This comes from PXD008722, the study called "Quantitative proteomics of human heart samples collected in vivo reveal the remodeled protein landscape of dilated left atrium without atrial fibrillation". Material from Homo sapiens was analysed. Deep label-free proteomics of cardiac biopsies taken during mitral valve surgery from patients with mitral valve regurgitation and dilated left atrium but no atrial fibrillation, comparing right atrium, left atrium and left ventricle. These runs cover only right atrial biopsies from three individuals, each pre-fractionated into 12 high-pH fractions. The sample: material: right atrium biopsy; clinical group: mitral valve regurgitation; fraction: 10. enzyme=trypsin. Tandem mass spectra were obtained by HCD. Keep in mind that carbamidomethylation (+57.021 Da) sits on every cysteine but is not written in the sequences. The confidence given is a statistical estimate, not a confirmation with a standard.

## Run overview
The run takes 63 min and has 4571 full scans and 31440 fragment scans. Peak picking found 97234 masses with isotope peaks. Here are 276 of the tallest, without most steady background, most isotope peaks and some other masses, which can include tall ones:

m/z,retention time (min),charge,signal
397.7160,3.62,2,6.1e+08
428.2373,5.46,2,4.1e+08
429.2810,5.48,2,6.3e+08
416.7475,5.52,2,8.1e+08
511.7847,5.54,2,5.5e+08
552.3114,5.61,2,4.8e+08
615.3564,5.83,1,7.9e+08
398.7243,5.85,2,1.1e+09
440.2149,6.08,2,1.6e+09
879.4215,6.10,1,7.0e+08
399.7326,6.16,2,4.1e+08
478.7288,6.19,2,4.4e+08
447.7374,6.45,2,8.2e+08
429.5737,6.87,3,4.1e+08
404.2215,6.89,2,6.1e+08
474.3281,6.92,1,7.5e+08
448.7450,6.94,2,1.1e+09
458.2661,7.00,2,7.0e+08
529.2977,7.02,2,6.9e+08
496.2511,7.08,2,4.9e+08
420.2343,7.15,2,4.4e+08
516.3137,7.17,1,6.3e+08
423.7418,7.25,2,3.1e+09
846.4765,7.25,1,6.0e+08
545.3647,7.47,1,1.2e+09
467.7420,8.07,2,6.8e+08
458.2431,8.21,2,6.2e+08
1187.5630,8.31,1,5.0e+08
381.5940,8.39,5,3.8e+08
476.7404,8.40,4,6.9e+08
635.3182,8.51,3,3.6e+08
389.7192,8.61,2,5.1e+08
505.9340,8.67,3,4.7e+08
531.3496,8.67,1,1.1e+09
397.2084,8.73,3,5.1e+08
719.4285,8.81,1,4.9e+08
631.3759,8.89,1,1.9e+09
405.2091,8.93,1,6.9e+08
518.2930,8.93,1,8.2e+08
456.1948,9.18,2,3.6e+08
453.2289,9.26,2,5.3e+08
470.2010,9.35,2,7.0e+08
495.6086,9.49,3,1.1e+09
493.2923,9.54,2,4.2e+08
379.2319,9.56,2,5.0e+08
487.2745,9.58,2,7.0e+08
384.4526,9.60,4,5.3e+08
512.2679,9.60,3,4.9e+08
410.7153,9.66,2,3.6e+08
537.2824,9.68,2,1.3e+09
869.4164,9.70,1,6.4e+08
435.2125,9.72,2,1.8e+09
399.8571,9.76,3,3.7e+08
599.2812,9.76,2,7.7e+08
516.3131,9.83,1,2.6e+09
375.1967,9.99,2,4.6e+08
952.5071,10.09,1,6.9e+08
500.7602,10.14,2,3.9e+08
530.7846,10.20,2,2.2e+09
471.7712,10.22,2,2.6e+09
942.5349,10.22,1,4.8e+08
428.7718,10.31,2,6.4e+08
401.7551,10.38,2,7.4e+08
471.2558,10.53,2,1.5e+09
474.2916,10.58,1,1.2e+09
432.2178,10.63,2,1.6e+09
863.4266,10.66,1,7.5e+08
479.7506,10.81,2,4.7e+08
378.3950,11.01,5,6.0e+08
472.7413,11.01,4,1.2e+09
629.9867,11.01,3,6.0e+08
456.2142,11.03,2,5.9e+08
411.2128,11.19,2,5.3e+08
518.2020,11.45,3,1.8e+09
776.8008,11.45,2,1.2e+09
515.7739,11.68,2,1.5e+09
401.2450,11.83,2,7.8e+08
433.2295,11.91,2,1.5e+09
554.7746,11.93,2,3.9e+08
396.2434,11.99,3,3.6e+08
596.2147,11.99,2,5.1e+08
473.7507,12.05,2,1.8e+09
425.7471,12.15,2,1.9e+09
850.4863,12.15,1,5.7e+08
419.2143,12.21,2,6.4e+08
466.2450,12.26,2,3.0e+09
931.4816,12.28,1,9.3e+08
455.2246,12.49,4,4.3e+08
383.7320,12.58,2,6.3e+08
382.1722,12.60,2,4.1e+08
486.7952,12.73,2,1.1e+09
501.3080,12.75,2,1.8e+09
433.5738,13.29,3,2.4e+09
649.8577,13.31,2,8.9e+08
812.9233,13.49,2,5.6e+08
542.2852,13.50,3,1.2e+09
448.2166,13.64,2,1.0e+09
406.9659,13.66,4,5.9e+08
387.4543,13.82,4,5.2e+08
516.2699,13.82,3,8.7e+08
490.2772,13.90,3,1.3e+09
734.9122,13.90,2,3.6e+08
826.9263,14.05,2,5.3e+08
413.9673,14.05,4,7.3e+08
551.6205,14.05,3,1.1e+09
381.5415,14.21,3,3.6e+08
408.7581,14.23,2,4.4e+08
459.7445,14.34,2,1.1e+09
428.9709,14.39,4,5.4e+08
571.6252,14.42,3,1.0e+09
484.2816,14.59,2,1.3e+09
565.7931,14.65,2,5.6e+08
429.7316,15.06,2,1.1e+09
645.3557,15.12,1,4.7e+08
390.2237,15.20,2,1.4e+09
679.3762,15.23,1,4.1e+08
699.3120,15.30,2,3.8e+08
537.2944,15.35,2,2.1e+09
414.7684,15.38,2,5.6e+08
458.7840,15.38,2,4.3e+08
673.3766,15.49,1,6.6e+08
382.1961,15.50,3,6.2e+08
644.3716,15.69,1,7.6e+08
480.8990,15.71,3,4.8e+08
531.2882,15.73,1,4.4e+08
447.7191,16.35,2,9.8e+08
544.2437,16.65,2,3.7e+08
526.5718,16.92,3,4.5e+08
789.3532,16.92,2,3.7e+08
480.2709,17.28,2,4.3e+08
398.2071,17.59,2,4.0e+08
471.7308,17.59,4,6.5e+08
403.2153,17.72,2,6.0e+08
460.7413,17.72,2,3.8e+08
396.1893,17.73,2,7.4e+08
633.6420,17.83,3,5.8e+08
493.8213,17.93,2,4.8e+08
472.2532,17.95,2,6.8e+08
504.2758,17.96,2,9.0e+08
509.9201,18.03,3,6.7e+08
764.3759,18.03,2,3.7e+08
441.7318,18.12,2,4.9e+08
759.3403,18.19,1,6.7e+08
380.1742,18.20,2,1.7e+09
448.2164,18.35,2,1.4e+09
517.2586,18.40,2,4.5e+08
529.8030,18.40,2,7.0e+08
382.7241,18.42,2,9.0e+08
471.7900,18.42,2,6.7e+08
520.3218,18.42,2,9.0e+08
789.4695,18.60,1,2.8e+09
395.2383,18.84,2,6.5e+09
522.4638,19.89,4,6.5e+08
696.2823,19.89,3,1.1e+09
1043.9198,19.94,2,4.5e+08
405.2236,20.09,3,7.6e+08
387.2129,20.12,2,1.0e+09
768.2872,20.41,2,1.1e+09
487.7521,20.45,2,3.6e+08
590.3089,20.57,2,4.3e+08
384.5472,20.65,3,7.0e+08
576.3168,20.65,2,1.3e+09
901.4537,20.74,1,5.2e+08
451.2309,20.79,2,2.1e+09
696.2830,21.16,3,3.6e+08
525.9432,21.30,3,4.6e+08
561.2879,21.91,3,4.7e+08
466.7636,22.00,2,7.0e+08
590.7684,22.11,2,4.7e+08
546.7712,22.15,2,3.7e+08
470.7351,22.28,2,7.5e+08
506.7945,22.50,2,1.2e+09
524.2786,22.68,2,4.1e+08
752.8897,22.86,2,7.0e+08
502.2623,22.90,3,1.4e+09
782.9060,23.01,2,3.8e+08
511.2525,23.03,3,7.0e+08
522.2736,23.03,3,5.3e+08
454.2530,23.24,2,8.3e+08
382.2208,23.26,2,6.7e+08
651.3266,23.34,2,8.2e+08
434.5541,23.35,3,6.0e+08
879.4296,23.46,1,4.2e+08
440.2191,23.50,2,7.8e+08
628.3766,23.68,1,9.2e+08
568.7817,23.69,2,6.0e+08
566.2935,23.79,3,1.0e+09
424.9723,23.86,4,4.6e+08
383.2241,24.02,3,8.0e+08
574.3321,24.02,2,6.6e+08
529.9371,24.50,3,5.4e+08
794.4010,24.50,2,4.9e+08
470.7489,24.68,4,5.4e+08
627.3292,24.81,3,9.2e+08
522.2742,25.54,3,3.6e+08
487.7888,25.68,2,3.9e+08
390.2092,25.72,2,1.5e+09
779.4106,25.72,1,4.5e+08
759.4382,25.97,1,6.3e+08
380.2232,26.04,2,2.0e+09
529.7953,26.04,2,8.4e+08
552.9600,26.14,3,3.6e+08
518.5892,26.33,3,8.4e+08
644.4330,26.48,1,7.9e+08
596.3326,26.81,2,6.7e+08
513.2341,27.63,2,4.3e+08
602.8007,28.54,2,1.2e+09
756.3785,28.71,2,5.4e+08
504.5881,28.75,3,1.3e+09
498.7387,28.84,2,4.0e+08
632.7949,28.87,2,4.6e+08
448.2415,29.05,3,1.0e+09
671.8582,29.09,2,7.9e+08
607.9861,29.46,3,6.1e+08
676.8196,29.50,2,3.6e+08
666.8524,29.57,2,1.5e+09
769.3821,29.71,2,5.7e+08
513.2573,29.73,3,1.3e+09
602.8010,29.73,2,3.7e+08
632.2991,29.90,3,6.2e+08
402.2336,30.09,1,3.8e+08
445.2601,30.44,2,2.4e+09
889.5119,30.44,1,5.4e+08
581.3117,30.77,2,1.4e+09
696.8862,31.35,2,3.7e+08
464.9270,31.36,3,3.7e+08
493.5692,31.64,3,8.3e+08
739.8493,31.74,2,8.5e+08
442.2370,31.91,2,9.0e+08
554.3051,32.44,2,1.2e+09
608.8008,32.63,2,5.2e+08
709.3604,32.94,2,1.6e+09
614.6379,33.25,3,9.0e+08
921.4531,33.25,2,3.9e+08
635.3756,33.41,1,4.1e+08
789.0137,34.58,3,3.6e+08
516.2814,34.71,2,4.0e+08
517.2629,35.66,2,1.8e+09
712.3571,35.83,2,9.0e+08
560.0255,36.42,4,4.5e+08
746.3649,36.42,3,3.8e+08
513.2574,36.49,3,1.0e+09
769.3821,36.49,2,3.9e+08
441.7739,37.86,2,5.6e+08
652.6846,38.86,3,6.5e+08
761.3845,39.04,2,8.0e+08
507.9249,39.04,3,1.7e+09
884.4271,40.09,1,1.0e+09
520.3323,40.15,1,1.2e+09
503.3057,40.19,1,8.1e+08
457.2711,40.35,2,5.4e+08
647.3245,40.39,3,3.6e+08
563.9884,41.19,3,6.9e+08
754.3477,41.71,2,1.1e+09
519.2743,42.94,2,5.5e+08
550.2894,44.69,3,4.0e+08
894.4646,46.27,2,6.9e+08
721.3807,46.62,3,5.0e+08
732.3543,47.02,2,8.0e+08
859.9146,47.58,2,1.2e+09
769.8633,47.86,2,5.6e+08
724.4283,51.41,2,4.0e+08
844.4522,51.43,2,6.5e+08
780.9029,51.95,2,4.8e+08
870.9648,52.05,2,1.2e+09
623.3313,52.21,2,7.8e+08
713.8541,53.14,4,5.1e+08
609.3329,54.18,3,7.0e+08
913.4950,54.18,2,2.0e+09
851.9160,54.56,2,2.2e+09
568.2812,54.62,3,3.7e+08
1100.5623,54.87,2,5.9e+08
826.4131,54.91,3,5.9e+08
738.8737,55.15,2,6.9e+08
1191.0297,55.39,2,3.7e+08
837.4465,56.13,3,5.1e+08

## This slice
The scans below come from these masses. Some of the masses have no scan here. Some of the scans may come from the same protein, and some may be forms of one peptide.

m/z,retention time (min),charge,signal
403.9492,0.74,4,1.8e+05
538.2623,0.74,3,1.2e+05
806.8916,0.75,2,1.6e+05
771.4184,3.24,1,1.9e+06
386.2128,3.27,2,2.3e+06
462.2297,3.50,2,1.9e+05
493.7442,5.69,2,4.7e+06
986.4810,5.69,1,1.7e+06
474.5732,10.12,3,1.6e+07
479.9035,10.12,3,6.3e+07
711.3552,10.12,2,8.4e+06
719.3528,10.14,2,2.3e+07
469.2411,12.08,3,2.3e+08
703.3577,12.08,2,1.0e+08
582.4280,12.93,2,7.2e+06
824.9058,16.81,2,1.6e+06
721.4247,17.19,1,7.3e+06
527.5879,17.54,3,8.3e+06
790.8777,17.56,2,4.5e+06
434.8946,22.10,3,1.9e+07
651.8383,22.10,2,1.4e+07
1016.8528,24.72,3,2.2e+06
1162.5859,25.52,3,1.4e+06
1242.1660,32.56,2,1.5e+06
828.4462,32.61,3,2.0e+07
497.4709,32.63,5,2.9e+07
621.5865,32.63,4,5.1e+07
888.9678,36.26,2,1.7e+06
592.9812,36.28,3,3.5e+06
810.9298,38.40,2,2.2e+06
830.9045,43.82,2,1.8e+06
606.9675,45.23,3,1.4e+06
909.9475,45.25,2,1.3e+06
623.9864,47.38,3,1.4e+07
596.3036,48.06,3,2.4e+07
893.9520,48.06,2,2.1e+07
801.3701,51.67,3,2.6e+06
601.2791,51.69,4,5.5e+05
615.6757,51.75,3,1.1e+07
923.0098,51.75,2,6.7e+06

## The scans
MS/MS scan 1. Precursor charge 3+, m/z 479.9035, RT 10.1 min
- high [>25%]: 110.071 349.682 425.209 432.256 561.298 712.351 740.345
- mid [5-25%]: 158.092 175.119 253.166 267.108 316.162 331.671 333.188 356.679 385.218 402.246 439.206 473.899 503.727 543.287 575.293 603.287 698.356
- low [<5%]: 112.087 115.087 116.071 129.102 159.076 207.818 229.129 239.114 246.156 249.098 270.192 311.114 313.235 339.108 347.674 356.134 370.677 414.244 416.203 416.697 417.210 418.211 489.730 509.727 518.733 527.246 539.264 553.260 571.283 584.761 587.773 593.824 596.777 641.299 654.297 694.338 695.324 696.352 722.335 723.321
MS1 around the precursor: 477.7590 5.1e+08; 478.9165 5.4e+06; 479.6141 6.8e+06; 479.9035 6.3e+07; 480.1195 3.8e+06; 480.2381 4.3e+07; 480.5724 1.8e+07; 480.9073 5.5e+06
Assigned peaks:
  175.12 y1 +R
  246.16 y2 +A
  333.19 y3 +S
  432.26 y4 +V
  561.30 y5 +E
  698.36 y6 +H
  349.68 y6^2+
  418.21 y7^2+ +H
  527.25 y8^2+ +W(diox)
  584.76 y9^2+ +D
  270.19 b2 +LR
  385.22 b3 +D
  603.29 b4 +W(diox)
  740.35 b5 +H
  370.68 b5^2+
  439.21 b6^2+ +H
  503.73 b7^2+ +E
  553.26 b8^2+ +V
  596.78 b9^2+ +S
  158.09 y1-NH3
  229.13 y2-NH3
  316.16 y3-NH3
  414.24 y4-H2O
  543.29 y5-H2O
  518.73 y8-NH3^2+
  654.30 y10-NH3^2+
  253.17 b2-NH3
  722.34 b5-H2O
  723.32 b5-NH3
  587.77 b9-H2O^2+
  575.29 a4
  712.35 a5
  473.90 p-H2O^3+
  159.08 SA internal
  239.11 HE-CO internal
  249.10 HE-H2O internal
  267.11 HE internal
  356.13 W(diox)H internal
  110.07 imm H
  112.09 imm R-NH3
Proposed sequence: LRDW(diox)HHEVSAR (prob. 90%)

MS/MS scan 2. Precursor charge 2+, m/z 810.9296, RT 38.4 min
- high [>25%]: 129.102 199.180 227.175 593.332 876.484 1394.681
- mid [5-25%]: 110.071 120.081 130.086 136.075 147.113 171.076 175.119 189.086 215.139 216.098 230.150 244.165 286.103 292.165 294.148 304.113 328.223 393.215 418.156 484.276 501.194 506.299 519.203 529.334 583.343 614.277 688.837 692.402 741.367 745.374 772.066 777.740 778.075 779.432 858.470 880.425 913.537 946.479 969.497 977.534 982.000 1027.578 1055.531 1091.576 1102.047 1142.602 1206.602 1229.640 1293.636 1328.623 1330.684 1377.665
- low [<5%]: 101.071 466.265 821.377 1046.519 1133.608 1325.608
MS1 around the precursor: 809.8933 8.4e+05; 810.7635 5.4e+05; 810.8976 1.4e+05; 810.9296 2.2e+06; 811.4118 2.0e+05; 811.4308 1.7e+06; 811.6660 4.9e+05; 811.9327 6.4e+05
Assigned peaks:
  147.11 y1 +K
  294.15 y2 +M(ox)
  393.22 y3 +V
  506.30 y4 +L
  593.33 y5 +S
  692.40 y6 +V
  779.43 y7 +S
  876.48 y8 +P
  977.53 y9 +T
  1091.58 y10 +N
  1206.60 y11 +D
  1293.64 y12 +S
  1394.68 y13 +T
  227.18 b2 +LI
  328.22 b3 +T
  745.37 b7
  129.10 y1-H2O
  130.09 y1-NH3
  230.15 y2-CH4SO
  529.33 y5-CH4SO
  858.47 y8-H2O
  913.54 y9-CH4SO
  1027.58 y10-CH4SO
  1142.60 y11-CH4SO
  1229.64 y12-CH4SO
  1330.68 y13-CH4SO
  1377.67 y13-NH3
  688.84 y13-H2O^2+
  199.18 a2
  171.08 TS-H2O internal
  189.09 TS internal
  215.14 IT internal
  216.10 NT internal
  286.10 TSD-H2O internal
  304.11 TSD internal
  418.16 TSDN internal
  484.28 PSVSL internal
  583.34 PSVSLV internal
Proposed sequence: LITSDNTPSVSLVM(ox)K (prob. 99%)

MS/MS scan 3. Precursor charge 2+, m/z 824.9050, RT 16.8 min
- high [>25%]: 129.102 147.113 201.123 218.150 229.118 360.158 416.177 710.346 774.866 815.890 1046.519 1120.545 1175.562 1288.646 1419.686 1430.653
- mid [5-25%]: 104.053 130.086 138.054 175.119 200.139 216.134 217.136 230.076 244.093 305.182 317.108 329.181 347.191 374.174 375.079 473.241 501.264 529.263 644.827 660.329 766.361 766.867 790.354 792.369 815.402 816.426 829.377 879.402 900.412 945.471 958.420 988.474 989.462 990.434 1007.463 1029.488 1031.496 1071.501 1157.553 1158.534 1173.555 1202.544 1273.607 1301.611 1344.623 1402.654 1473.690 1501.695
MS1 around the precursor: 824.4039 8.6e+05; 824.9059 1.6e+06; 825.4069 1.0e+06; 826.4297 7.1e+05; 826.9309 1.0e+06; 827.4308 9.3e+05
Assigned peaks:
  218.15 y2 +KA
  305.18 y3 +S
  792.37 y7
  879.40 y8 +S
  1007.46 y9 +Q
  1120.55 y10 +I
  416.18 b4
  529.26 b5 +I
  1344.62 b12
  200.14 y2-H2O
  201.12 y2-NH3
  990.43 y9-NH3
  766.36 y14-H2O^2+
  501.26 a5
  815.89 p-H2O^2+
  317.11 SND internal
  329.18 IQS internal
  766.87 y14-H2O^2+ M+1
Proposed sequence: VSNDIIQSKEDDSKA (prob. 99%)
Probable second peptide in the scan: VEMLETERGQQEAK, 2+, precursor 824.40. Ions: y1 147.11, b2 229.12, y3 347.19, b3 360.16, b4 473.24, y6 660.33, y7 816.43, y8 945.47, b8 988.47, y9 1046.52, b10 1173.56, y10 1175.56, y11 1288.65, b11 1301.61, y12 1419.69, b12 1430.65, b13 1501.70

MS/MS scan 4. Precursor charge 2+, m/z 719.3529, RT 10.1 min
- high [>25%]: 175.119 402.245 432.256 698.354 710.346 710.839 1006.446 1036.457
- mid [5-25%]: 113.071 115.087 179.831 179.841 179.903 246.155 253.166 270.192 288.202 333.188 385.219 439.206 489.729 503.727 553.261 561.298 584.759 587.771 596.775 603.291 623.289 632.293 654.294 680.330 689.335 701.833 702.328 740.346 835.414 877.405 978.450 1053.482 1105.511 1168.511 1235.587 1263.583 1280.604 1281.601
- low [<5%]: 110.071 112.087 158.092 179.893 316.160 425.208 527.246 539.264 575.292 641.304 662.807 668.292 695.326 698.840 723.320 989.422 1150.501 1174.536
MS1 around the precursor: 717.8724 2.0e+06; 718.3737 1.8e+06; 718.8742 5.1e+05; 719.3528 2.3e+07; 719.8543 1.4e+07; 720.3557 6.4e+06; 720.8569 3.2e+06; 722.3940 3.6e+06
The same neutral mass as scan 1, at another charge and at about the same time. Shared peaks include scan 1's y1, y2, y3, y4, y5, y6, y8^2+ and y9^2+.
Assigned peaks:
  175.12 y1 +R
  246.16 y2 +A
  333.19 y3 +S
  432.26 y4 +V
  561.30 y5 +E
  698.35 y6 +H
  835.41 y7 +H
  1053.48 y8 +W(diox)
  527.25 y8^2+
  1168.51 y9 +D
  584.76 y9^2+
  662.81 y10^2+ +R
  270.19 b2 +LR
  385.22 b3 +D
  603.29 b4 +W(diox)
  740.35 b5 +H
  877.41 b6 +H
  439.21 b6^2+
  1006.45 b7 +E
  503.73 b7^2+
  1105.51 b8 +V
  553.26 b8^2+
  596.78 b9^2+ +S
  1263.58 b10 +A
  632.29 b10^2+
  158.09 y1-NH3
  316.16 y3-NH3
  1036.46 y8-NH3
  1150.50 y9-H2O
  654.29 y10-NH3^2+
  253.17 b2-NH3
  723.32 b5-NH3
  989.42 b7-NH3
  1174.54 b9-H2O
  587.77 b9-H2O^2+
  623.29 b10-H2O^2+
  575.29 a4
  978.45 a7
  1235.59 a10
  710.35 p-H2O^2+
  710.84 p-NH3^2+
  110.07 imm H
  112.09 imm R-NH3
Proposed sequence: LRDW(diox)HHEVSAR (prob. 90%)

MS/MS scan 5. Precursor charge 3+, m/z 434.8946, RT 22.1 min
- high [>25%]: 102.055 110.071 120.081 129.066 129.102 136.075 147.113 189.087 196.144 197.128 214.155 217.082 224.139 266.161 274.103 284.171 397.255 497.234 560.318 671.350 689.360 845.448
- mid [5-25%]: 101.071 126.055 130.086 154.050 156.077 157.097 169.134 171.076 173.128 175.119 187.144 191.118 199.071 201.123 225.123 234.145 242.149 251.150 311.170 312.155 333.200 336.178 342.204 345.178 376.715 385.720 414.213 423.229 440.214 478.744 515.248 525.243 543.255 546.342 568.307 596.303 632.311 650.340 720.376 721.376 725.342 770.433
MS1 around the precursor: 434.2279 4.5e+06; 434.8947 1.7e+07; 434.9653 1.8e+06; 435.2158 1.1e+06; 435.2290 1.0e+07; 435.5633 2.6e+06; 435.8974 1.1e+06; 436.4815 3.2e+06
Assigned peaks:
  147.11 y1 +K
  284.17 y2 +H
  397.26 y3 +I
  560.32 y4 +Y
  689.36 y5 +E
  845.45 y7 +GV
  423.23 y7^2+
  242.15 b2 +QI
  515.25 b5 +SEG
  129.10 y1-H2O
  130.09 y1-NH3
  266.16 y2-H2O
  671.35 y5-H2O
  336.18 y5-H2O^2+
  478.74 y8-H2O^2+
  224.14 b2-H2O
  225.12 b2-NH3
  311.17 b3-H2O
  312.16 b3-NH3
  440.21 b4-H2O
  497.23 b5-H2O
  596.30 b6-H2O
  725.34 b7-H2O
  101.07 a1
  214.16 a2
  157.10 GV internal
  173.13 IS-CO internal
  189.09 SE-CO internal
  199.07 SE-H2O internal
  201.12 IS internal
  217.08 SE internal
  251.15 IH internal
  274.10 SEG internal
  414.21 YIH internal
  543.26 EYIH internal
  102.06 imm E
  110.07 imm H
  136.08 imm Y
Proposed sequence: QISEGVEYIHK (prob. 99%)

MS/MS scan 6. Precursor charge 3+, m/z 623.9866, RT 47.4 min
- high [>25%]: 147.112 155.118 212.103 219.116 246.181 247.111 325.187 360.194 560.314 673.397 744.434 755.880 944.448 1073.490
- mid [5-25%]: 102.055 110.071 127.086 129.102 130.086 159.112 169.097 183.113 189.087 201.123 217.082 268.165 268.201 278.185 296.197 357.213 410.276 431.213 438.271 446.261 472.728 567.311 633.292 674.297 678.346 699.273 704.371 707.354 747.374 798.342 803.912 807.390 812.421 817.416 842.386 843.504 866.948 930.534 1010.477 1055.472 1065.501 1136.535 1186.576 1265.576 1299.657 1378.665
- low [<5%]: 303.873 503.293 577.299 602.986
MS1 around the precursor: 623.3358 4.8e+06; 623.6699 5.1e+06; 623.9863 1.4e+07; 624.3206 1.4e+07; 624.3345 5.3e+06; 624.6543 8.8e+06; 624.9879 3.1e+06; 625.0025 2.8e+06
Assigned peaks:
  147.11 y1 +K
  246.18 y2 +V
  446.26 y4 +AE
  577.30 y5 +M
  678.35 y6 +T
  807.39 y7 +E
  944.45 y8 +H
  472.73 y8^2+
  1073.49 y9 +E
  1186.58 y10 +L
  1299.66 y11 +L
  707.35 y12^2+ +N
  755.88 y13^2+ +P
  812.42 y14^2+ +L
  247.11 b2 +M(ox)V
  360.19 b3 +L
  129.10 y1-H2O
  130.09 y1-NH3
  357.21 y3-H2O
  1055.47 y9-H2O
  747.37 y13-NH3^2+
  803.91 y14-NH3^2+
  183.11 b2-CH4SO
  296.20 b3-CH4SO
  219.12 a2
  212.10 PN internal
  325.19 LPN internal
  438.27 LPNL internal
  567.31 PNLLE internal
  704.37 PNLLEH internal
  102.06 imm E
  110.07 imm H
Proposed sequence: M(ox)VLPNLLEHETMAEVK (prob. 99%)

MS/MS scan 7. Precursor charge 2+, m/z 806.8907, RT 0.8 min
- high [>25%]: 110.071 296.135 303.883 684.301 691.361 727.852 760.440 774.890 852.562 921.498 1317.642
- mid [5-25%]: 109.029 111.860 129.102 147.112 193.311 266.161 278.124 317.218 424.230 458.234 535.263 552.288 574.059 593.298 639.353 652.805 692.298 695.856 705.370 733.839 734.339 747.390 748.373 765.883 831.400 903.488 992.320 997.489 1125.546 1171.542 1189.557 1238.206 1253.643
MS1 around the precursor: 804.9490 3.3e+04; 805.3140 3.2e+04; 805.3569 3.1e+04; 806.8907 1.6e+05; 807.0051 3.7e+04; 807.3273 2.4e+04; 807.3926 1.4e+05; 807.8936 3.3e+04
Assigned peaks:
  147.11 y1 +K
  317.22 y3 +AV
  593.30 y5 +M(ox)E
  831.40 y7 +HT
  1189.56 y10 +QET
  1317.64 y11 +K
  727.85 y12^2+ +H
  296.14 b3 +SAH
  424.23 b4 +K
  552.29 b5 +Q
  684.30 b12^2+
  733.84 b13^2+ +V
  129.10 y1-H2O
  997.49 y9-CH4SO
  1125.55 y10-CH4SO
  1171.54 y10-H2O
  1253.64 y11-CH4SO
  695.86 y12-CH4SO^2+
  278.12 b3-H2O
  535.26 b5-NH3
  774.89 p-CH4SO^2+
  110.07 imm H
  734.34 b13^2+ M+1
Proposed sequence: SAHKQETHTM(ox)EAVK (prob. 99%)

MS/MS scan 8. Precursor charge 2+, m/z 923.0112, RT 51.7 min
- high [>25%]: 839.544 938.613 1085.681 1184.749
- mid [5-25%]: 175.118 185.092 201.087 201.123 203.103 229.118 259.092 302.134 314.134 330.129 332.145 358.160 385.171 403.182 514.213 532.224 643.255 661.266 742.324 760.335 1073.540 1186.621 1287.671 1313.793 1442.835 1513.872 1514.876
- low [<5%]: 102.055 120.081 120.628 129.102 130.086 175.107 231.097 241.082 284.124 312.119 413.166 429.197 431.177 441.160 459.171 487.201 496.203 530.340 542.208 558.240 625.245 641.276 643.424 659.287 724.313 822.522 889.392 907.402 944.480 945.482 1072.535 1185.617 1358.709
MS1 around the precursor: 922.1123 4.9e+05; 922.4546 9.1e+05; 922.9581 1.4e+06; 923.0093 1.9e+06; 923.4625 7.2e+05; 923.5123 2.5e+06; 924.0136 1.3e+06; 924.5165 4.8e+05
Assigned peaks:
  175.12 y1 +R
  530.34 y4 +NIK
  643.42 y5 +L
  839.54 y7 +PV
  938.61 y8 +V
  1085.68 y9 +F
  1184.75 y10 +V
  1313.79 y11 +E
  1442.84 y12 +E
  1513.87 y13 +A
  203.10 b2 +TT
  332.15 b3 +E
  403.18 b4 +A
  532.22 b5 +E
  661.27 b6 +E
  760.34 b7 +V
  907.40 b8 +F
  822.52 y7-NH3
  185.09 b2-H2O
  314.13 b3-H2O
  385.17 b4-H2O
  514.21 b5-H2O
  643.26 b6-H2O
  742.32 b7-H2O
  889.39 b8-H2O
  175.11 a2
  201.09 EA internal
  201.12 EV-CO internal
  229.12 EV internal
  231.10 TE internal
  241.08 EE-H2O internal
  259.09 EE internal
  284.12 TEA-H2O internal
  302.13 TEA internal
  312.12 EAE-H2O internal
  330.13 EAE internal
  358.16 EEV internal
  429.20 AEEV internal
  431.18 TEAE internal
  459.17 EAEE internal
  102.06 imm E
  120.08 imm F
  1514.88 y13 M+1
Proposed sequence: TTEAEEVFVPVLNIKR (prob. 99%)

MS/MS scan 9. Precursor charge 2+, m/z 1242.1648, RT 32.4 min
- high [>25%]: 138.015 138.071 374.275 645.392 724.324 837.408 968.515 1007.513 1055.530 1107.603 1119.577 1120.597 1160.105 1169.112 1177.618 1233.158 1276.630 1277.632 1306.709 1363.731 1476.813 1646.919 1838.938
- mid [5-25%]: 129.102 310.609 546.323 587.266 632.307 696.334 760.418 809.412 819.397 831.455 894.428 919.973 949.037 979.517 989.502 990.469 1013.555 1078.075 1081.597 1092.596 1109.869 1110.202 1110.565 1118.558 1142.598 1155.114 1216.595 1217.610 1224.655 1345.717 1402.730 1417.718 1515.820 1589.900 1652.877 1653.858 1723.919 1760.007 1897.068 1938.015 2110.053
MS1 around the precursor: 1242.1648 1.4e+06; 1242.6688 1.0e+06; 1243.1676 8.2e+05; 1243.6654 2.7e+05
Assigned peaks:
  374.28 y3 +KVK
  546.32 y5 +GD
  645.39 y6 +V
  760.42 y7 +D
  831.46 y8 +A
  968.52 y9 +H
  1081.60 y10 +L
  1306.71 y12 +PQ
  1363.73 y13 +G
  1476.81 y14 +L
  1589.90 y15 +I
  1646.92 y16 +G
  1760.01 y17 +L
  1897.07 y18 +H
  949.04 y18^2+
  1013.56 y19^2+ +E
  1078.08 y20^2+ +E
  1142.60 y21^2+ +E
  587.27 b5
  724.32 b6 +H
  837.41 b7 +L
  894.43 b8 +G
  1007.51 b9 +I
  1120.60 b10 +L
  1177.62 b11 +G
  1402.73 b13 +PQ
  1515.82 b14 +L
  1652.88 b15 +H
  1723.92 b16 +A
  1838.94 b17 +D
  919.97 b17^2+
  1938.02 b18 +V
  2110.05 b20 +GD
  1055.53 b20^2+
  1119.58 b21^2+ +K
  1169.11 b22^2+ +V
  129.10 y1-H2O
  1345.72 y13-H2O
  819.40 b7-H2O
  989.50 b9-H2O
  1110.57 b21-H2O^2+
  1160.11 b22-H2O^2+
  696.33 a6
  809.41 a7
  979.52 a9
  1092.60 a10
  1233.16 p-H2O^2+
Proposed sequence: KAEEEHLGILGPQLHADVGDKVK (prob. 99%)

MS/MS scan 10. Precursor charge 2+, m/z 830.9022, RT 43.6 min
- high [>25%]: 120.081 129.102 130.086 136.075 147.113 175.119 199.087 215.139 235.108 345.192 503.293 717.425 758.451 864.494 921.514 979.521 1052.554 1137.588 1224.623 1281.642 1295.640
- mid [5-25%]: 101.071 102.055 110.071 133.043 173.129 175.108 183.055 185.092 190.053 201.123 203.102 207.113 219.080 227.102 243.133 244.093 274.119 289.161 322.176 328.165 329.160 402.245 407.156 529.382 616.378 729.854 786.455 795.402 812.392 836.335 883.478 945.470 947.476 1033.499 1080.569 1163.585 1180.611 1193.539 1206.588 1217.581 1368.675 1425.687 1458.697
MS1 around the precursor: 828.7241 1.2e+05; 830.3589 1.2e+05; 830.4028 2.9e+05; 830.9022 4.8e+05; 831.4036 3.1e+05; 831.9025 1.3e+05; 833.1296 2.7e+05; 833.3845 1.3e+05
Assigned peaks:
  147.11 y1 +K
  529.38 y4 +LLR
  758.45 y6 +ND
  921.51 y7 +Y
  1052.55 y8 +M
  1180.61 y9 +Q
  1295.64 y10 +D
  1458.70 y11 +Y
  729.85 y11^2+
  203.10 b2 +TT
  129.10 y1-H2O
  130.09 y1-NH3
  1163.59 y9-NH3
  185.09 b2-H2O
  175.11 a2
  407.16 YDQ internal
  101.07 imm Q
  136.08 imm Y
Proposed sequence: TTYDQMYNDLLRK (prob. 99%)

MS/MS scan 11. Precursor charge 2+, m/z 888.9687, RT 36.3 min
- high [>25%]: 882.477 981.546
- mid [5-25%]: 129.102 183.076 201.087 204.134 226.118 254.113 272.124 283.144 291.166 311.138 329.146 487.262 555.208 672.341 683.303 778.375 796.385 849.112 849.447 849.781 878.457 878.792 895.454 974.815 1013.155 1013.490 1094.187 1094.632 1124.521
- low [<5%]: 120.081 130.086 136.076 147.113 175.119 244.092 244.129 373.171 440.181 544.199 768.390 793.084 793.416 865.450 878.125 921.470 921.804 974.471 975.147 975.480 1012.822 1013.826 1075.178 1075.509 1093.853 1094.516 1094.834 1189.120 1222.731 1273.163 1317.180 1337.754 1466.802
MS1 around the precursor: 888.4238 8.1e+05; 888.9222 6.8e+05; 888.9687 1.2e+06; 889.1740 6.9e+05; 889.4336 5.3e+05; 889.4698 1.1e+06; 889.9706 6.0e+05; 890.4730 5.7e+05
Assigned peaks:
  175.12 y1 +R
  487.26 y4 +PSQ
  672.34 y6 +GQ
  882.48 y8 +PI
  981.55 y9 +V
  1094.63 y10 +I
  1222.73 y11 +K
  1337.75 y12 +D
  1466.80 y13 +E
  311.14 b2 +FY
  440.18 b3 +E
  555.21 b4 +D
  683.30 b5 +K
  796.39 b6 +I
  895.45 b7 +V
  865.45 y8-NH3
  778.38 b6-H2O
  975.48 b8-NH3
  283.14 a2
  768.39 a6
  226.12 QP internal
  244.13 DK internal
  373.17 EDK internal
  120.08 imm F
  136.08 imm Y
Proposed sequence: FYEDKIVPIGQPSQR (prob. 99%)

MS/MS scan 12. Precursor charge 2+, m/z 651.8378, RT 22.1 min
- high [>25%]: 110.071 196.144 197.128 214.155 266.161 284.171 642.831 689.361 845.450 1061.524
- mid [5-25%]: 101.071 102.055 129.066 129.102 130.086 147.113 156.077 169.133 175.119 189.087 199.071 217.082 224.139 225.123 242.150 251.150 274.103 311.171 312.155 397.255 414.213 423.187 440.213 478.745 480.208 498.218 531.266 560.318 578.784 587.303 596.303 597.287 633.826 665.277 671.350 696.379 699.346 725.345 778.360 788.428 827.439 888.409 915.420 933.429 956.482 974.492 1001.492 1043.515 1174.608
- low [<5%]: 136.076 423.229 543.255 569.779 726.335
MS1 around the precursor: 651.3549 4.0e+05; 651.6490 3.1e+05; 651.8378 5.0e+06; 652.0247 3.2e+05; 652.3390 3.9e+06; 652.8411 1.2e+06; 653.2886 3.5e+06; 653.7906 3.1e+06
The same neutral mass as scan 5, at another charge and at about the same time. Shared peaks include that scan's b2, y1, y2, y3, y4, y5, y7 and y7^2+.
Assigned peaks:
  147.11 y1 +K
  284.17 y2 +H
  397.26 y3 +I
  560.32 y4 +Y
  689.36 y5 +E
  788.43 y6 +V
  845.45 y7 +G
  423.23 y7^2+
  974.49 y8 +E
  1061.52 y9 +S
  531.27 y9^2+
  1174.61 y10 +I
  242.15 b2 +QI
  578.78 b10^2+
  129.10 y1-H2O
  130.09 y1-NH3
  266.16 y2-H2O
  671.35 y5-H2O
  827.44 y7-H2O
  956.48 y8-H2O
  478.75 y8-H2O^2+
  1043.52 y9-H2O
  224.14 b2-H2O
  225.12 b2-NH3
  311.17 b3-H2O
  312.16 b3-NH3
  440.21 b4-H2O
  498.22 b5-NH3
  596.30 b6-H2O
  597.29 b6-NH3
  725.35 b7-H2O
  726.34 b7-NH3
  888.41 b8-H2O
  1001.49 b9-H2O
  569.78 b10-H2O^2+
  101.07 a1
  214.16 a2
  642.83 p-H2O^2+
  189.09 SE-CO internal
  199.07 SE-H2O internal
  217.08 SE internal
  251.15 IH internal
  274.10 SEG internal
  414.21 YIH internal
  543.26 EYIH internal
  102.06 imm E
  110.07 imm H
  136.08 imm Y
Proposed sequence: QISEGVEYIHK (prob. 99%)

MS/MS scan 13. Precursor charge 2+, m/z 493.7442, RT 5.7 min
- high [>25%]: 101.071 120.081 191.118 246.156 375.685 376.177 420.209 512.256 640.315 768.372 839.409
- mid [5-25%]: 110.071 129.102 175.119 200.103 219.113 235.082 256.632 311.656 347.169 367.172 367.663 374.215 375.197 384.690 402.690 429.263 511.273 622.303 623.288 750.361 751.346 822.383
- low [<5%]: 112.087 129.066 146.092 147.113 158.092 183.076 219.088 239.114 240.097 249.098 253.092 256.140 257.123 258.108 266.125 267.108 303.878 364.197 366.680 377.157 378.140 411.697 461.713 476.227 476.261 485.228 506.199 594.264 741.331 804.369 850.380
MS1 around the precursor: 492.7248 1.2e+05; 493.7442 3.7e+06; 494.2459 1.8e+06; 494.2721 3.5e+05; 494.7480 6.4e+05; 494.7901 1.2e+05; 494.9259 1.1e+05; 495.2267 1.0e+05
Assigned peaks:
  175.12 y1 +R
  246.16 y2 +A
  375.20 y3 +Q(deam)
  512.26 y4 +H
  256.63 y4^2+
  640.32 y5 +Q
  768.37 y6 +Q
  384.69 y6^2+
  839.41 y7 +A
  420.21 y7^2+
  219.11 b2 +FA
  347.17 b3 +Q
  741.33 b6 +QHQ(deam)
  158.09 y1-NH3
  623.29 y5-NH3
  751.35 y6-NH3
  376.18 y6-NH3^2+
  822.38 y7-NH3
  411.70 y7-NH3^2+
  191.12 a2
  485.23 p-NH3^2+
  200.10 AQ internal
  239.11 HQ(deam)-CO internal
  257.12 QQ internal
  266.13 QH internal
  267.11 HQ(deam) internal
  101.07 imm Q
  110.07 imm H
  112.09 imm R-NH3
  120.08 imm F
Proposed sequence: FAQQHQ(deam)AR (prob. 90%); alternatively FAQQ(deam)HQAR (prob. 10%)
The site of the modification is ambiguous.

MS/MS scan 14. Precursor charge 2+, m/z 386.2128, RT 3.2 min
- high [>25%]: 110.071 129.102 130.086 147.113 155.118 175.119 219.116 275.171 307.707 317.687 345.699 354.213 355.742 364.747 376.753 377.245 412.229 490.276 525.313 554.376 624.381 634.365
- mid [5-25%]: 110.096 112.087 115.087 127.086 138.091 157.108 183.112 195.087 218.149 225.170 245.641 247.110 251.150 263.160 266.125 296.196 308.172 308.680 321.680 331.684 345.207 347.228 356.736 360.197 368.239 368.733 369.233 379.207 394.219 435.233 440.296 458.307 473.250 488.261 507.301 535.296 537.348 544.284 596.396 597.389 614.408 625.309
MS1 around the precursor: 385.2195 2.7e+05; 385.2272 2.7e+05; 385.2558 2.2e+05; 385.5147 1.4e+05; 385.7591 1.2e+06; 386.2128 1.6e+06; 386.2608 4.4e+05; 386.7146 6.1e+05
Assigned peaks:
  147.11 y1 +K
  218.15 y2 +A
  275.17 y3 +G
  412.23 y4 +H
  525.31 y5 +L
  263.16 y5^2+
  624.38 y6 +V
  247.11 b2 +M(ox)V
  360.20 b3 +L
  625.31 b6 +HGA
  129.10 y1-H2O
  130.09 y1-NH3
  394.22 y4-H2O
  183.11 b2-CH4SO
  296.20 b3-CH4SO
  490.28 b5-CH4SO
  219.12 a2
  354.21 p-CH4SO^2+
  266.13 HGA internal
  308.17 LHG internal
  379.21 LHGA internal
  110.07 imm H
Proposed sequence: M(ox)VLHGAK (prob. 99%)

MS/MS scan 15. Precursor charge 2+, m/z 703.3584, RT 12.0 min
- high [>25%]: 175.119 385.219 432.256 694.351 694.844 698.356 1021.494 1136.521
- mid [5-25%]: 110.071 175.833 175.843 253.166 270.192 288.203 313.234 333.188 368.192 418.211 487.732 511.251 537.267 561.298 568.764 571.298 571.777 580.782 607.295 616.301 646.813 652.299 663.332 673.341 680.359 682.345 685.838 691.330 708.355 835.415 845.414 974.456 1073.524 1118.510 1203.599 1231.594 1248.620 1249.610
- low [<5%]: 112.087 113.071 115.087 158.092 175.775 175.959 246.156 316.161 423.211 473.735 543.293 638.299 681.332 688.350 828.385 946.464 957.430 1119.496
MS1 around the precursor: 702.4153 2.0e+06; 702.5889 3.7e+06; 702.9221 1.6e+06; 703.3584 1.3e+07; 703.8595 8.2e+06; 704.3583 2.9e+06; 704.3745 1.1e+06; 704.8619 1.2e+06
Compared with scan 1, the neutral mass is about 31.99 Da lighter. The peaks in common include scan 1's b3, y1, y2, y3, y4, y5, y6 and y7^2+. Moved by the same mass, divided by the ion's charge: that scan's b4 to 571.30, b5 to 708.36, b6^2+ to 423.21, b7^2+ to 487.73, b8^2+ to 537.27.
Assigned peaks:
  175.12 y1 +R
  246.16 y2 +A
  333.19 y3 +S
  432.26 y4 +V
  561.30 y5 +E
  698.36 y6 +H
  835.42 y7 +H
  418.21 y7^2+
  1021.49 y8 +W
  511.25 y8^2+
  1136.52 y9 +D
  568.76 y9^2+
  646.81 y10^2+ +R
  270.19 b2 +LR
  385.22 b3 +D
  571.30 b4 +W
  708.36 b5 +H
  845.41 b6 +H
  423.21 b6^2+
  974.46 b7 +E
  487.73 b7^2+
  1073.52 b8 +V
  537.27 b8^2+
  580.78 b9^2+ +S
  1231.59 b10 +A
  616.30 b10^2+
  158.09 y1-NH3
  316.16 y3-NH3
  543.29 y5-H2O
  681.33 y6-NH3
  1118.51 y9-H2O
  1119.50 y9-NH3
  638.30 y10-NH3^2+
  253.17 b2-NH3
  368.19 b3-NH3
  691.33 b5-NH3
  828.39 b6-NH3
  957.43 b7-NH3
  571.78 b9-H2O^2+
  607.30 b10-H2O^2+
  680.36 a5
  946.46 a7
  1203.60 a10
  694.35 p-H2O^2+
  694.84 p-NH3^2+
  110.07 imm H
  112.09 imm R-NH3
Proposed sequence: LRDWHHEVSAR (prob. 99%)

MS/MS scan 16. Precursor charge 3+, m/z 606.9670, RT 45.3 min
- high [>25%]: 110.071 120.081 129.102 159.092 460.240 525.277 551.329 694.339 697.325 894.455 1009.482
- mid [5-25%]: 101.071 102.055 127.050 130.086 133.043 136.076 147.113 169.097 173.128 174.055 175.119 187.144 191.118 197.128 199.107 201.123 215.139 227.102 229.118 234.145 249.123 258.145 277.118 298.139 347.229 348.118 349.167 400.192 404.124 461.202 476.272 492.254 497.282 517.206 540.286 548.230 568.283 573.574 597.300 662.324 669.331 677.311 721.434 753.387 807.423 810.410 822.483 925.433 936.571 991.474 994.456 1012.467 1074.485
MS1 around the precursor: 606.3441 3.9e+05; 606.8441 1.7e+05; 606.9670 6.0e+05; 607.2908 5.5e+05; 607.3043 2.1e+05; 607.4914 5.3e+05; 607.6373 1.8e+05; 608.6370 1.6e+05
Assigned peaks:
  147.11 y1 +K
  234.15 y2 +S
  347.23 y3 +I
  476.27 y4 +E
  694.34 y5 +W(diox)
  807.42 y6 +L
  894.46 y7 +S
  1009.48 y8 +D
  400.19 b4
  249.12 b5^2+ +P
  568.28 b6 +A
  697.33 b7 +E
  349.17 b7^2+
  810.41 b8 +I
  925.43 b9 +D
  1012.47 b10 +S
  129.10 y1-H2O
  130.09 y1-NH3
  677.31 y5-NH3
  991.47 y8-H2O
  994.46 b10-H2O
  540.29 a6
  669.33 a7
  169.10 PA internal
  173.13 SL-CO internal
  201.12 SL internal
  229.12 ID internal
  298.14 PAE internal
  348.12 W(diox)E internal
  461.20 LW(diox)E internal
  548.23 SLW(diox)E internal
  102.06 imm E
  159.09 imm W
Proposed sequence: GDARPAEIDSLW(diox)EISK (prob. 90%)

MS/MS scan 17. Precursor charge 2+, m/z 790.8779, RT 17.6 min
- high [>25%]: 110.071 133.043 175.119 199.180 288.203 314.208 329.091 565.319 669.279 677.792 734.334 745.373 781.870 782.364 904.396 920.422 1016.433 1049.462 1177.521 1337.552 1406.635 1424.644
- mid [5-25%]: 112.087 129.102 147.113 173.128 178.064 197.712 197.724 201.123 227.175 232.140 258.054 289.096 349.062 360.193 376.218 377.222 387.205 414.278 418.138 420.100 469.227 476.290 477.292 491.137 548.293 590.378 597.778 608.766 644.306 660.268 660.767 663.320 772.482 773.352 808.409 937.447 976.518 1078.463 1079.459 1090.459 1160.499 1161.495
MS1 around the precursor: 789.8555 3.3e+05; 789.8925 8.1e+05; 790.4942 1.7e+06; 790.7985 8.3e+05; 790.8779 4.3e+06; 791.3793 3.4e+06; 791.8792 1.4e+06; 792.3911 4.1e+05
Assigned peaks:
  175.12 y1 +R
  565.32 y4 +AYR
  808.41 y6 +QD
  937.45 y7 +E
  469.23 y7^2+
  597.78 y9^2+ +QE
  677.79 y10^2+ +C
  734.33 y11^2+ +L
  227.18 b2 +IL
  387.21 b3 +C
  644.31 b5 +QE
  773.35 b6 +E
  1016.43 b8 +QD
  1406.64 b11 +AYR
  548.29 y4-NH3
  663.32 y5-NH3
  920.42 y7-NH3
  1049.46 y8-NH3
  1177.52 y9-NH3
  1337.55 y10-NH3
  669.28 y10-NH3^2+
  199.18 a2
  781.87 p-H2O^2+
  782.36 p-NH3^2+
  289.10 CQ internal
  418.14 CQE internal
  112.09 imm R-NH3
  133.04 imm C(cam)
Proposed sequence: ILCQEEQDAYRR (prob. 99%)

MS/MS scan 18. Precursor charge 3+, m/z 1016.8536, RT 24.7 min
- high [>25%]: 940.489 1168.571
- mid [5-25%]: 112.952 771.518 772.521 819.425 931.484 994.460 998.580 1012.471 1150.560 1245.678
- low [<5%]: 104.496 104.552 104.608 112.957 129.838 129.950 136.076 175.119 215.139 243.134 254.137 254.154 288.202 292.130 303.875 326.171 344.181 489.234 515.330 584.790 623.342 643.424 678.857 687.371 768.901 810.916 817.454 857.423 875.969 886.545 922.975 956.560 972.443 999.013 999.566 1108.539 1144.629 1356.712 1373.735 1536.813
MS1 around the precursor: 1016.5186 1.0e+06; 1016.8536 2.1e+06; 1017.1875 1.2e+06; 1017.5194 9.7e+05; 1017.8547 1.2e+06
Assigned peaks: none
Proposed sequence: unidentified

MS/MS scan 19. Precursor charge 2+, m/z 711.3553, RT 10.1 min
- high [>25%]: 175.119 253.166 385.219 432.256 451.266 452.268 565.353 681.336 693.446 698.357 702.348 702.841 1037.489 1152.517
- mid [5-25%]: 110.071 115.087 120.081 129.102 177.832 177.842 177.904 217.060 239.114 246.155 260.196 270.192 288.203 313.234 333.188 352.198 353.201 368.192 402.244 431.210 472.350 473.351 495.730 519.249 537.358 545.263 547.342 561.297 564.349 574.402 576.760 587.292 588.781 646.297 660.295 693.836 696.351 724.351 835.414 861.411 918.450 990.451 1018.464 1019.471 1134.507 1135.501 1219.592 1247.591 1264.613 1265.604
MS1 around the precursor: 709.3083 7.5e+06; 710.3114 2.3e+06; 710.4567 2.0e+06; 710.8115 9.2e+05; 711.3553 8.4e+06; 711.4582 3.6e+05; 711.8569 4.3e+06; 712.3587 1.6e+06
Compared with scan 15, this peptide measures about 15.99 Da heavier. Recurring here: that scan's b3, y1, y2, y3, y4, y5, y6 and y7. Shifted by that mass, divided by the ion's charge: scan 15's b4 to 587.29, b5 to 724.35, b6 to 861.41, b6^2+ to 431.21, b7 to 990.45.
Assigned peaks:
  175.12 y1 +R
  246.16 y2 +A
  333.19 y3 +S
  432.26 y4 +V
  561.30 y5 +E
  698.36 y6 +H
  835.41 y7 +H
  1037.49 y8 +W(ox)
  519.25 y8^2+
  1152.52 y9 +D
  576.76 y9^2+
  270.19 b2 +LR
  385.22 b3 +D
  587.29 b4 +W(ox)
  724.35 b5 +H
  861.41 b6 +H
  431.21 b6^2+
  990.45 b7 +E
  495.73 b7^2+
  545.26 b8^2+ +V
  588.78 b9^2+ +S
  1247.59 b10 +A
  681.34 y6-NH3
  1019.47 y8-H2O
  1134.51 y9-H2O
  646.30 y10-NH3^2+
  253.17 b2-NH3
  368.19 b3-NH3
  1219.59 a10
  702.35 p-H2O^2+
  702.84 p-NH3^2+
  110.07 imm H
  1135.50 y9-H2O M+1
Proposed sequence: LRDW(ox)HHEVSAR (prob. 90%)

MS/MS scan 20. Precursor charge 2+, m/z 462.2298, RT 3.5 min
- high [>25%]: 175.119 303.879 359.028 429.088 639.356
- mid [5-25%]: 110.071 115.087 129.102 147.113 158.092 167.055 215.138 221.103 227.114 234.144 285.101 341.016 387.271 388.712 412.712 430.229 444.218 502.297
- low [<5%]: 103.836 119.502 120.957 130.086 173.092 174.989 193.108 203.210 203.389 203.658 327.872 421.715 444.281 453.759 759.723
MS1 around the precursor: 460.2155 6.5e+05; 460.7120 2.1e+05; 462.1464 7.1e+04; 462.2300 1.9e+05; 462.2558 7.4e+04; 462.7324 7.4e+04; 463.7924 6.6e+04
Assigned peaks:
  175.12 y1 +R
  387.27 y3 +IV
  502.30 y4 +D
  639.36 y5 +H
  388.71 y6^2+ +H
  285.10 b2 +M(ox)H
  158.09 y1-NH3
  221.10 b2-CH4SO
  430.23 p-CH4SO^2+
  110.07 imm H
Proposed sequence: M(ox)HHDIVR (prob. 99%)

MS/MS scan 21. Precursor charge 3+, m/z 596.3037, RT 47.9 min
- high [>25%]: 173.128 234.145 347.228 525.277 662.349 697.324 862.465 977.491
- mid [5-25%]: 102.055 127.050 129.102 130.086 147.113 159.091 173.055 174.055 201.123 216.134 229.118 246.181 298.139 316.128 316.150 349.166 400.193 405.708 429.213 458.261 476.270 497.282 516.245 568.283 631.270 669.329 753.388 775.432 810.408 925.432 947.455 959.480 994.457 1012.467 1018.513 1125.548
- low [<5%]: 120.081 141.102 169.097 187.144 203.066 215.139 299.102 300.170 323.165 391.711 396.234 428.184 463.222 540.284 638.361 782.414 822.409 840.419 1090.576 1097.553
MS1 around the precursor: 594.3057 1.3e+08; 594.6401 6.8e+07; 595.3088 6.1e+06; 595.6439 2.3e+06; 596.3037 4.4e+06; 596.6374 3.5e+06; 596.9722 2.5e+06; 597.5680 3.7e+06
Against scan 16, this peptide measures about 31.99 Da lighter. The peaks in common include scan 16's b7^2+, b8, b9, b10, y1, y2, y3 and y4. Moved by the same mass: scan 16's y5 to 662.35, y6 to 775.43, y7 to 862.47, y8 to 977.49.
Assigned peaks:
  147.11 y1 +K
  234.15 y2 +S
  347.23 y3 +I
  476.27 y4 +E
  662.35 y5 +W
  775.43 y6 +L
  862.47 y7 +S
  977.49 y8 +D
  1090.58 y9 +I
  173.06 b2 +GD
  400.19 b4 +AR
  568.28 b6 +PA
  697.32 b7 +E
  349.17 b7^2+
  810.41 b8 +I
  405.71 b8^2+
  925.43 b9 +D
  463.22 b9^2+
  1012.47 b10 +S
  1125.55 b11 +L
  129.10 y1-H2O
  130.09 y1-NH3
  216.13 y2-H2O
  458.26 y4-H2O
  323.17 y5-NH3^2+
  959.48 y8-H2O
  994.46 b10-H2O
  540.28 a6
  669.33 a7
  782.41 a8
  1097.55 a11
  141.10 PA-CO internal
  169.10 PA internal
  173.13 SL-CO internal
  201.12 SL internal
  203.07 DS internal
  229.12 ID internal
  298.14 PAE internal
  300.17 LW internal
  316.13 WE internal
  316.15 IDS internal
  396.23 ARPA internal
  429.21 LWE internal
  516.25 SLWE internal
  102.06 imm E
  159.09 imm W
Proposed sequence: GDARPAEIDSLWEISK (prob. 99%)

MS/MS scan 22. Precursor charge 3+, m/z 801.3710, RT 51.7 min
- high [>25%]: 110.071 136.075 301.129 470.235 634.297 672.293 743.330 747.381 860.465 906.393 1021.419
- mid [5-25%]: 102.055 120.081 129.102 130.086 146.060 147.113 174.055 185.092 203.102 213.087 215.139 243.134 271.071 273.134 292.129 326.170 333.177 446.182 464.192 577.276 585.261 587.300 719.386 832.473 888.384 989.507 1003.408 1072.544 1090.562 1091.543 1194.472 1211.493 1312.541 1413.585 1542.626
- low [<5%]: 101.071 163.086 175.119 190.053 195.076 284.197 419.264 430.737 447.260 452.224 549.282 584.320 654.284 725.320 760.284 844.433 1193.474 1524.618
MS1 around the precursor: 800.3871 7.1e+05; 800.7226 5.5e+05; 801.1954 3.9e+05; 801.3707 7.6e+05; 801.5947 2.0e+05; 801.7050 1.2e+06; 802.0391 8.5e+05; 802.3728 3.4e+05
Assigned peaks:
  147.11 y1 +K
  333.18 y3 +GE
  470.24 y4 +H
  585.26 y5 +D
  672.29 y6 +S
  743.33 y7 +A
  906.39 y8 +Y
  1021.42 y9 +D
  1211.49 y10 +W(kyn)
  1312.54 y11 +T
  1413.59 y12 +T
  1542.63 y13 +E
  301.13 b2 +HY
  464.19 b3 +Y
  577.28 b4 +I
  634.30 b5 +G
  747.38 b6 +I
  860.47 b7 +I
  430.74 b7^2+
  989.51 b8 +E
  1090.56 b9 +T
  129.10 y1-H2O
  130.09 y1-NH3
  452.22 y4-H2O
  654.28 y6-H2O
  725.32 y7-H2O
  888.38 y8-H2O
  1003.41 y9-H2O
  1193.47 y10-H2O
  1194.47 y10-NH3
  1524.62 y13-H2O
  446.18 b3-H2O
  1072.54 b9-H2O
  587.30 b10-H2O^2+
  273.13 a2
  549.28 a4
  719.39 a6
  832.47 a7
  185.09 TT-H2O internal
  203.10 TT internal
  215.14 IE-CO internal
  243.13 IE internal
  284.20 IGI internal
  292.13 TW(kyn) internal
  447.26 YIGI internal
  102.06 imm E
  110.07 imm H
  136.08 imm Y
Proposed sequence: HYYIGIIETTW(kyn)DYASDHGEK (prob. 90%)

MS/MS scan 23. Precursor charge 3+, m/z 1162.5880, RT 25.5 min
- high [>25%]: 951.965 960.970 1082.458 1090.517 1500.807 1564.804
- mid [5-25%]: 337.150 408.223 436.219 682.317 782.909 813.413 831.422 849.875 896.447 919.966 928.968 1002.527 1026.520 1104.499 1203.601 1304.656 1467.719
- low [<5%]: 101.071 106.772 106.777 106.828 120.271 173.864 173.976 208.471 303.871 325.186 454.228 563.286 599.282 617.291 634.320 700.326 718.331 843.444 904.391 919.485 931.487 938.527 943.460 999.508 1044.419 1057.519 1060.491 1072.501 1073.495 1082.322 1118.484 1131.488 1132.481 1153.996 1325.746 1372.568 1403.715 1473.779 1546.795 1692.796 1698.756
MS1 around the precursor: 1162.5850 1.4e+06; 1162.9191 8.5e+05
Assigned peaks: none
Proposed sequence: unidentified

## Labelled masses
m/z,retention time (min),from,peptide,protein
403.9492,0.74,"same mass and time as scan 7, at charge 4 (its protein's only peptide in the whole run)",SAHKQETHTM(ox)EAVK,FARS2 (rests on one peptide)
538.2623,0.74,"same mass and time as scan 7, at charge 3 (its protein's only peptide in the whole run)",SAHKQETHTM(ox)EAVK,FARS2 (rests on one peptide)
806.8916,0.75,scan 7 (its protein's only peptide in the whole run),SAHKQETHTM(ox)EAVK,FARS2 (rests on one peptide)
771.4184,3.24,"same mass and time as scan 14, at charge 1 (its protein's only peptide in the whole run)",M(ox)VLHGAK,EMC8 (rests on one peptide)
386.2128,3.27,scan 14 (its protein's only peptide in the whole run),M(ox)VLHGAK,EMC8 (rests on one peptide)
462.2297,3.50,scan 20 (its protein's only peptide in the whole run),M(ox)HHDIVR,NOTCH1 (or a close relative) (rests on one peptide)
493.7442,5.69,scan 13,FAQQHQ(deam)AR (site uncertain),NDUFV1
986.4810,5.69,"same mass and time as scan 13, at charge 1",FAQQHQ(deam)AR (site uncertain),NDUFV1
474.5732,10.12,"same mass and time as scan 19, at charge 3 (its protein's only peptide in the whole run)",LRDW(ox)HHEVSAR,PDLIM5 (or a close relative) (rests on one peptide)
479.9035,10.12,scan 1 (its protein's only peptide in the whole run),LRDW(diox)HHEVSAR,PDLIM5 (or a close relative) (rests on one peptide)
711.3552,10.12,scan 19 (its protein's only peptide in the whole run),LRDW(ox)HHEVSAR,PDLIM5 (or a close relative) (rests on one peptide)
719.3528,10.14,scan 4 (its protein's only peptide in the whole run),LRDW(diox)HHEVSAR,PDLIM5 (or a close relative) (rests on one peptide)
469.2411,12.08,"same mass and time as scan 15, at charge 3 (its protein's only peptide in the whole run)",LRDWHHEVSAR,PDLIM5 (or a close relative) (rests on one peptide)
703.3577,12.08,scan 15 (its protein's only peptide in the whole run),LRDWHHEVSAR,PDLIM5 (or a close relative) (rests on one peptide)
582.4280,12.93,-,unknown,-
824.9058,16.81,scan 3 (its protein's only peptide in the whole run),VSNDIIQSKEDDSKA,NCAM2 (rests on one peptide)
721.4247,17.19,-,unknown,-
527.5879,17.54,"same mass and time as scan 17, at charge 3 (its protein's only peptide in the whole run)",ILCQEEQDAYRR,BRCC3 (rests on one peptide)
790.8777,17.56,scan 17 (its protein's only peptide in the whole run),ILCQEEQDAYRR,BRCC3 (rests on one peptide)
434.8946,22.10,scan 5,QISEGVEYIHK,MYLK
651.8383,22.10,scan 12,QISEGVEYIHK,MYLK
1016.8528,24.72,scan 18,unknown,-
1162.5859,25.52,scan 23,unknown,-
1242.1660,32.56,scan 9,KAEEEHLGILGPQLHADVGDKVK,CP
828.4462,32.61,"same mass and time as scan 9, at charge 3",KAEEEHLGILGPQLHADVGDKVK,CP
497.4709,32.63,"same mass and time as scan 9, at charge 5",KAEEEHLGILGPQLHADVGDKVK,CP
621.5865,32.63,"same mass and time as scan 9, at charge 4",KAEEEHLGILGPQLHADVGDKVK,CP
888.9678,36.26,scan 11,FYEDKIVPIGQPSQR,TNS1
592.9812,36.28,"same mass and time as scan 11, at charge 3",FYEDKIVPIGQPSQR,TNS1
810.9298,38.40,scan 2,LITSDNTPSVSLVM(ox)K,PLCL1
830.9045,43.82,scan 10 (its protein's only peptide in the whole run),TTYDQMYNDLLRK,SSU72 (rests on one peptide)
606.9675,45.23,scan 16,GDARPAEIDSLW(diox)EISK,NDUFV1
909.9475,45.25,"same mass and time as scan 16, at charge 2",GDARPAEIDSLW(diox)EISK,NDUFV1
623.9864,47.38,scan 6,M(ox)VLPNLLEHETMAEVK,SFRP1
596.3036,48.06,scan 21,GDARPAEIDSLWEISK,NDUFV1
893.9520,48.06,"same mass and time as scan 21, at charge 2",GDARPAEIDSLWEISK,NDUFV1
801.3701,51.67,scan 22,HYYIGIIETTW(kyn)DYASDHGEK,CP
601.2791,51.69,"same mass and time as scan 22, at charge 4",HYYIGIIETTW(kyn)DYASDHGEK,CP
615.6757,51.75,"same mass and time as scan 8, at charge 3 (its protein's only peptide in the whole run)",TTEAEEVFVPVLNIKR,PRUNE1 (rests on one peptide)
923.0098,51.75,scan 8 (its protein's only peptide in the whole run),TTEAEEVFVPVLNIKR,PRUNE1 (rests on one peptide)

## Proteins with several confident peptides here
- Scans 9 and 22: 2 peptides of Ceruloplasmin (CP, P00450). These scans cover residues 23-42 and 799-821 of its 1065 residues.
- Scans 13, 16 and 21: 2 peptides of NADH dehydrogenase [ubiquinone] flavoprotein 1, mitochondrial (NDUFV1, P49821). These scans cover residues 402-417 and 453-460 of its 464 residues.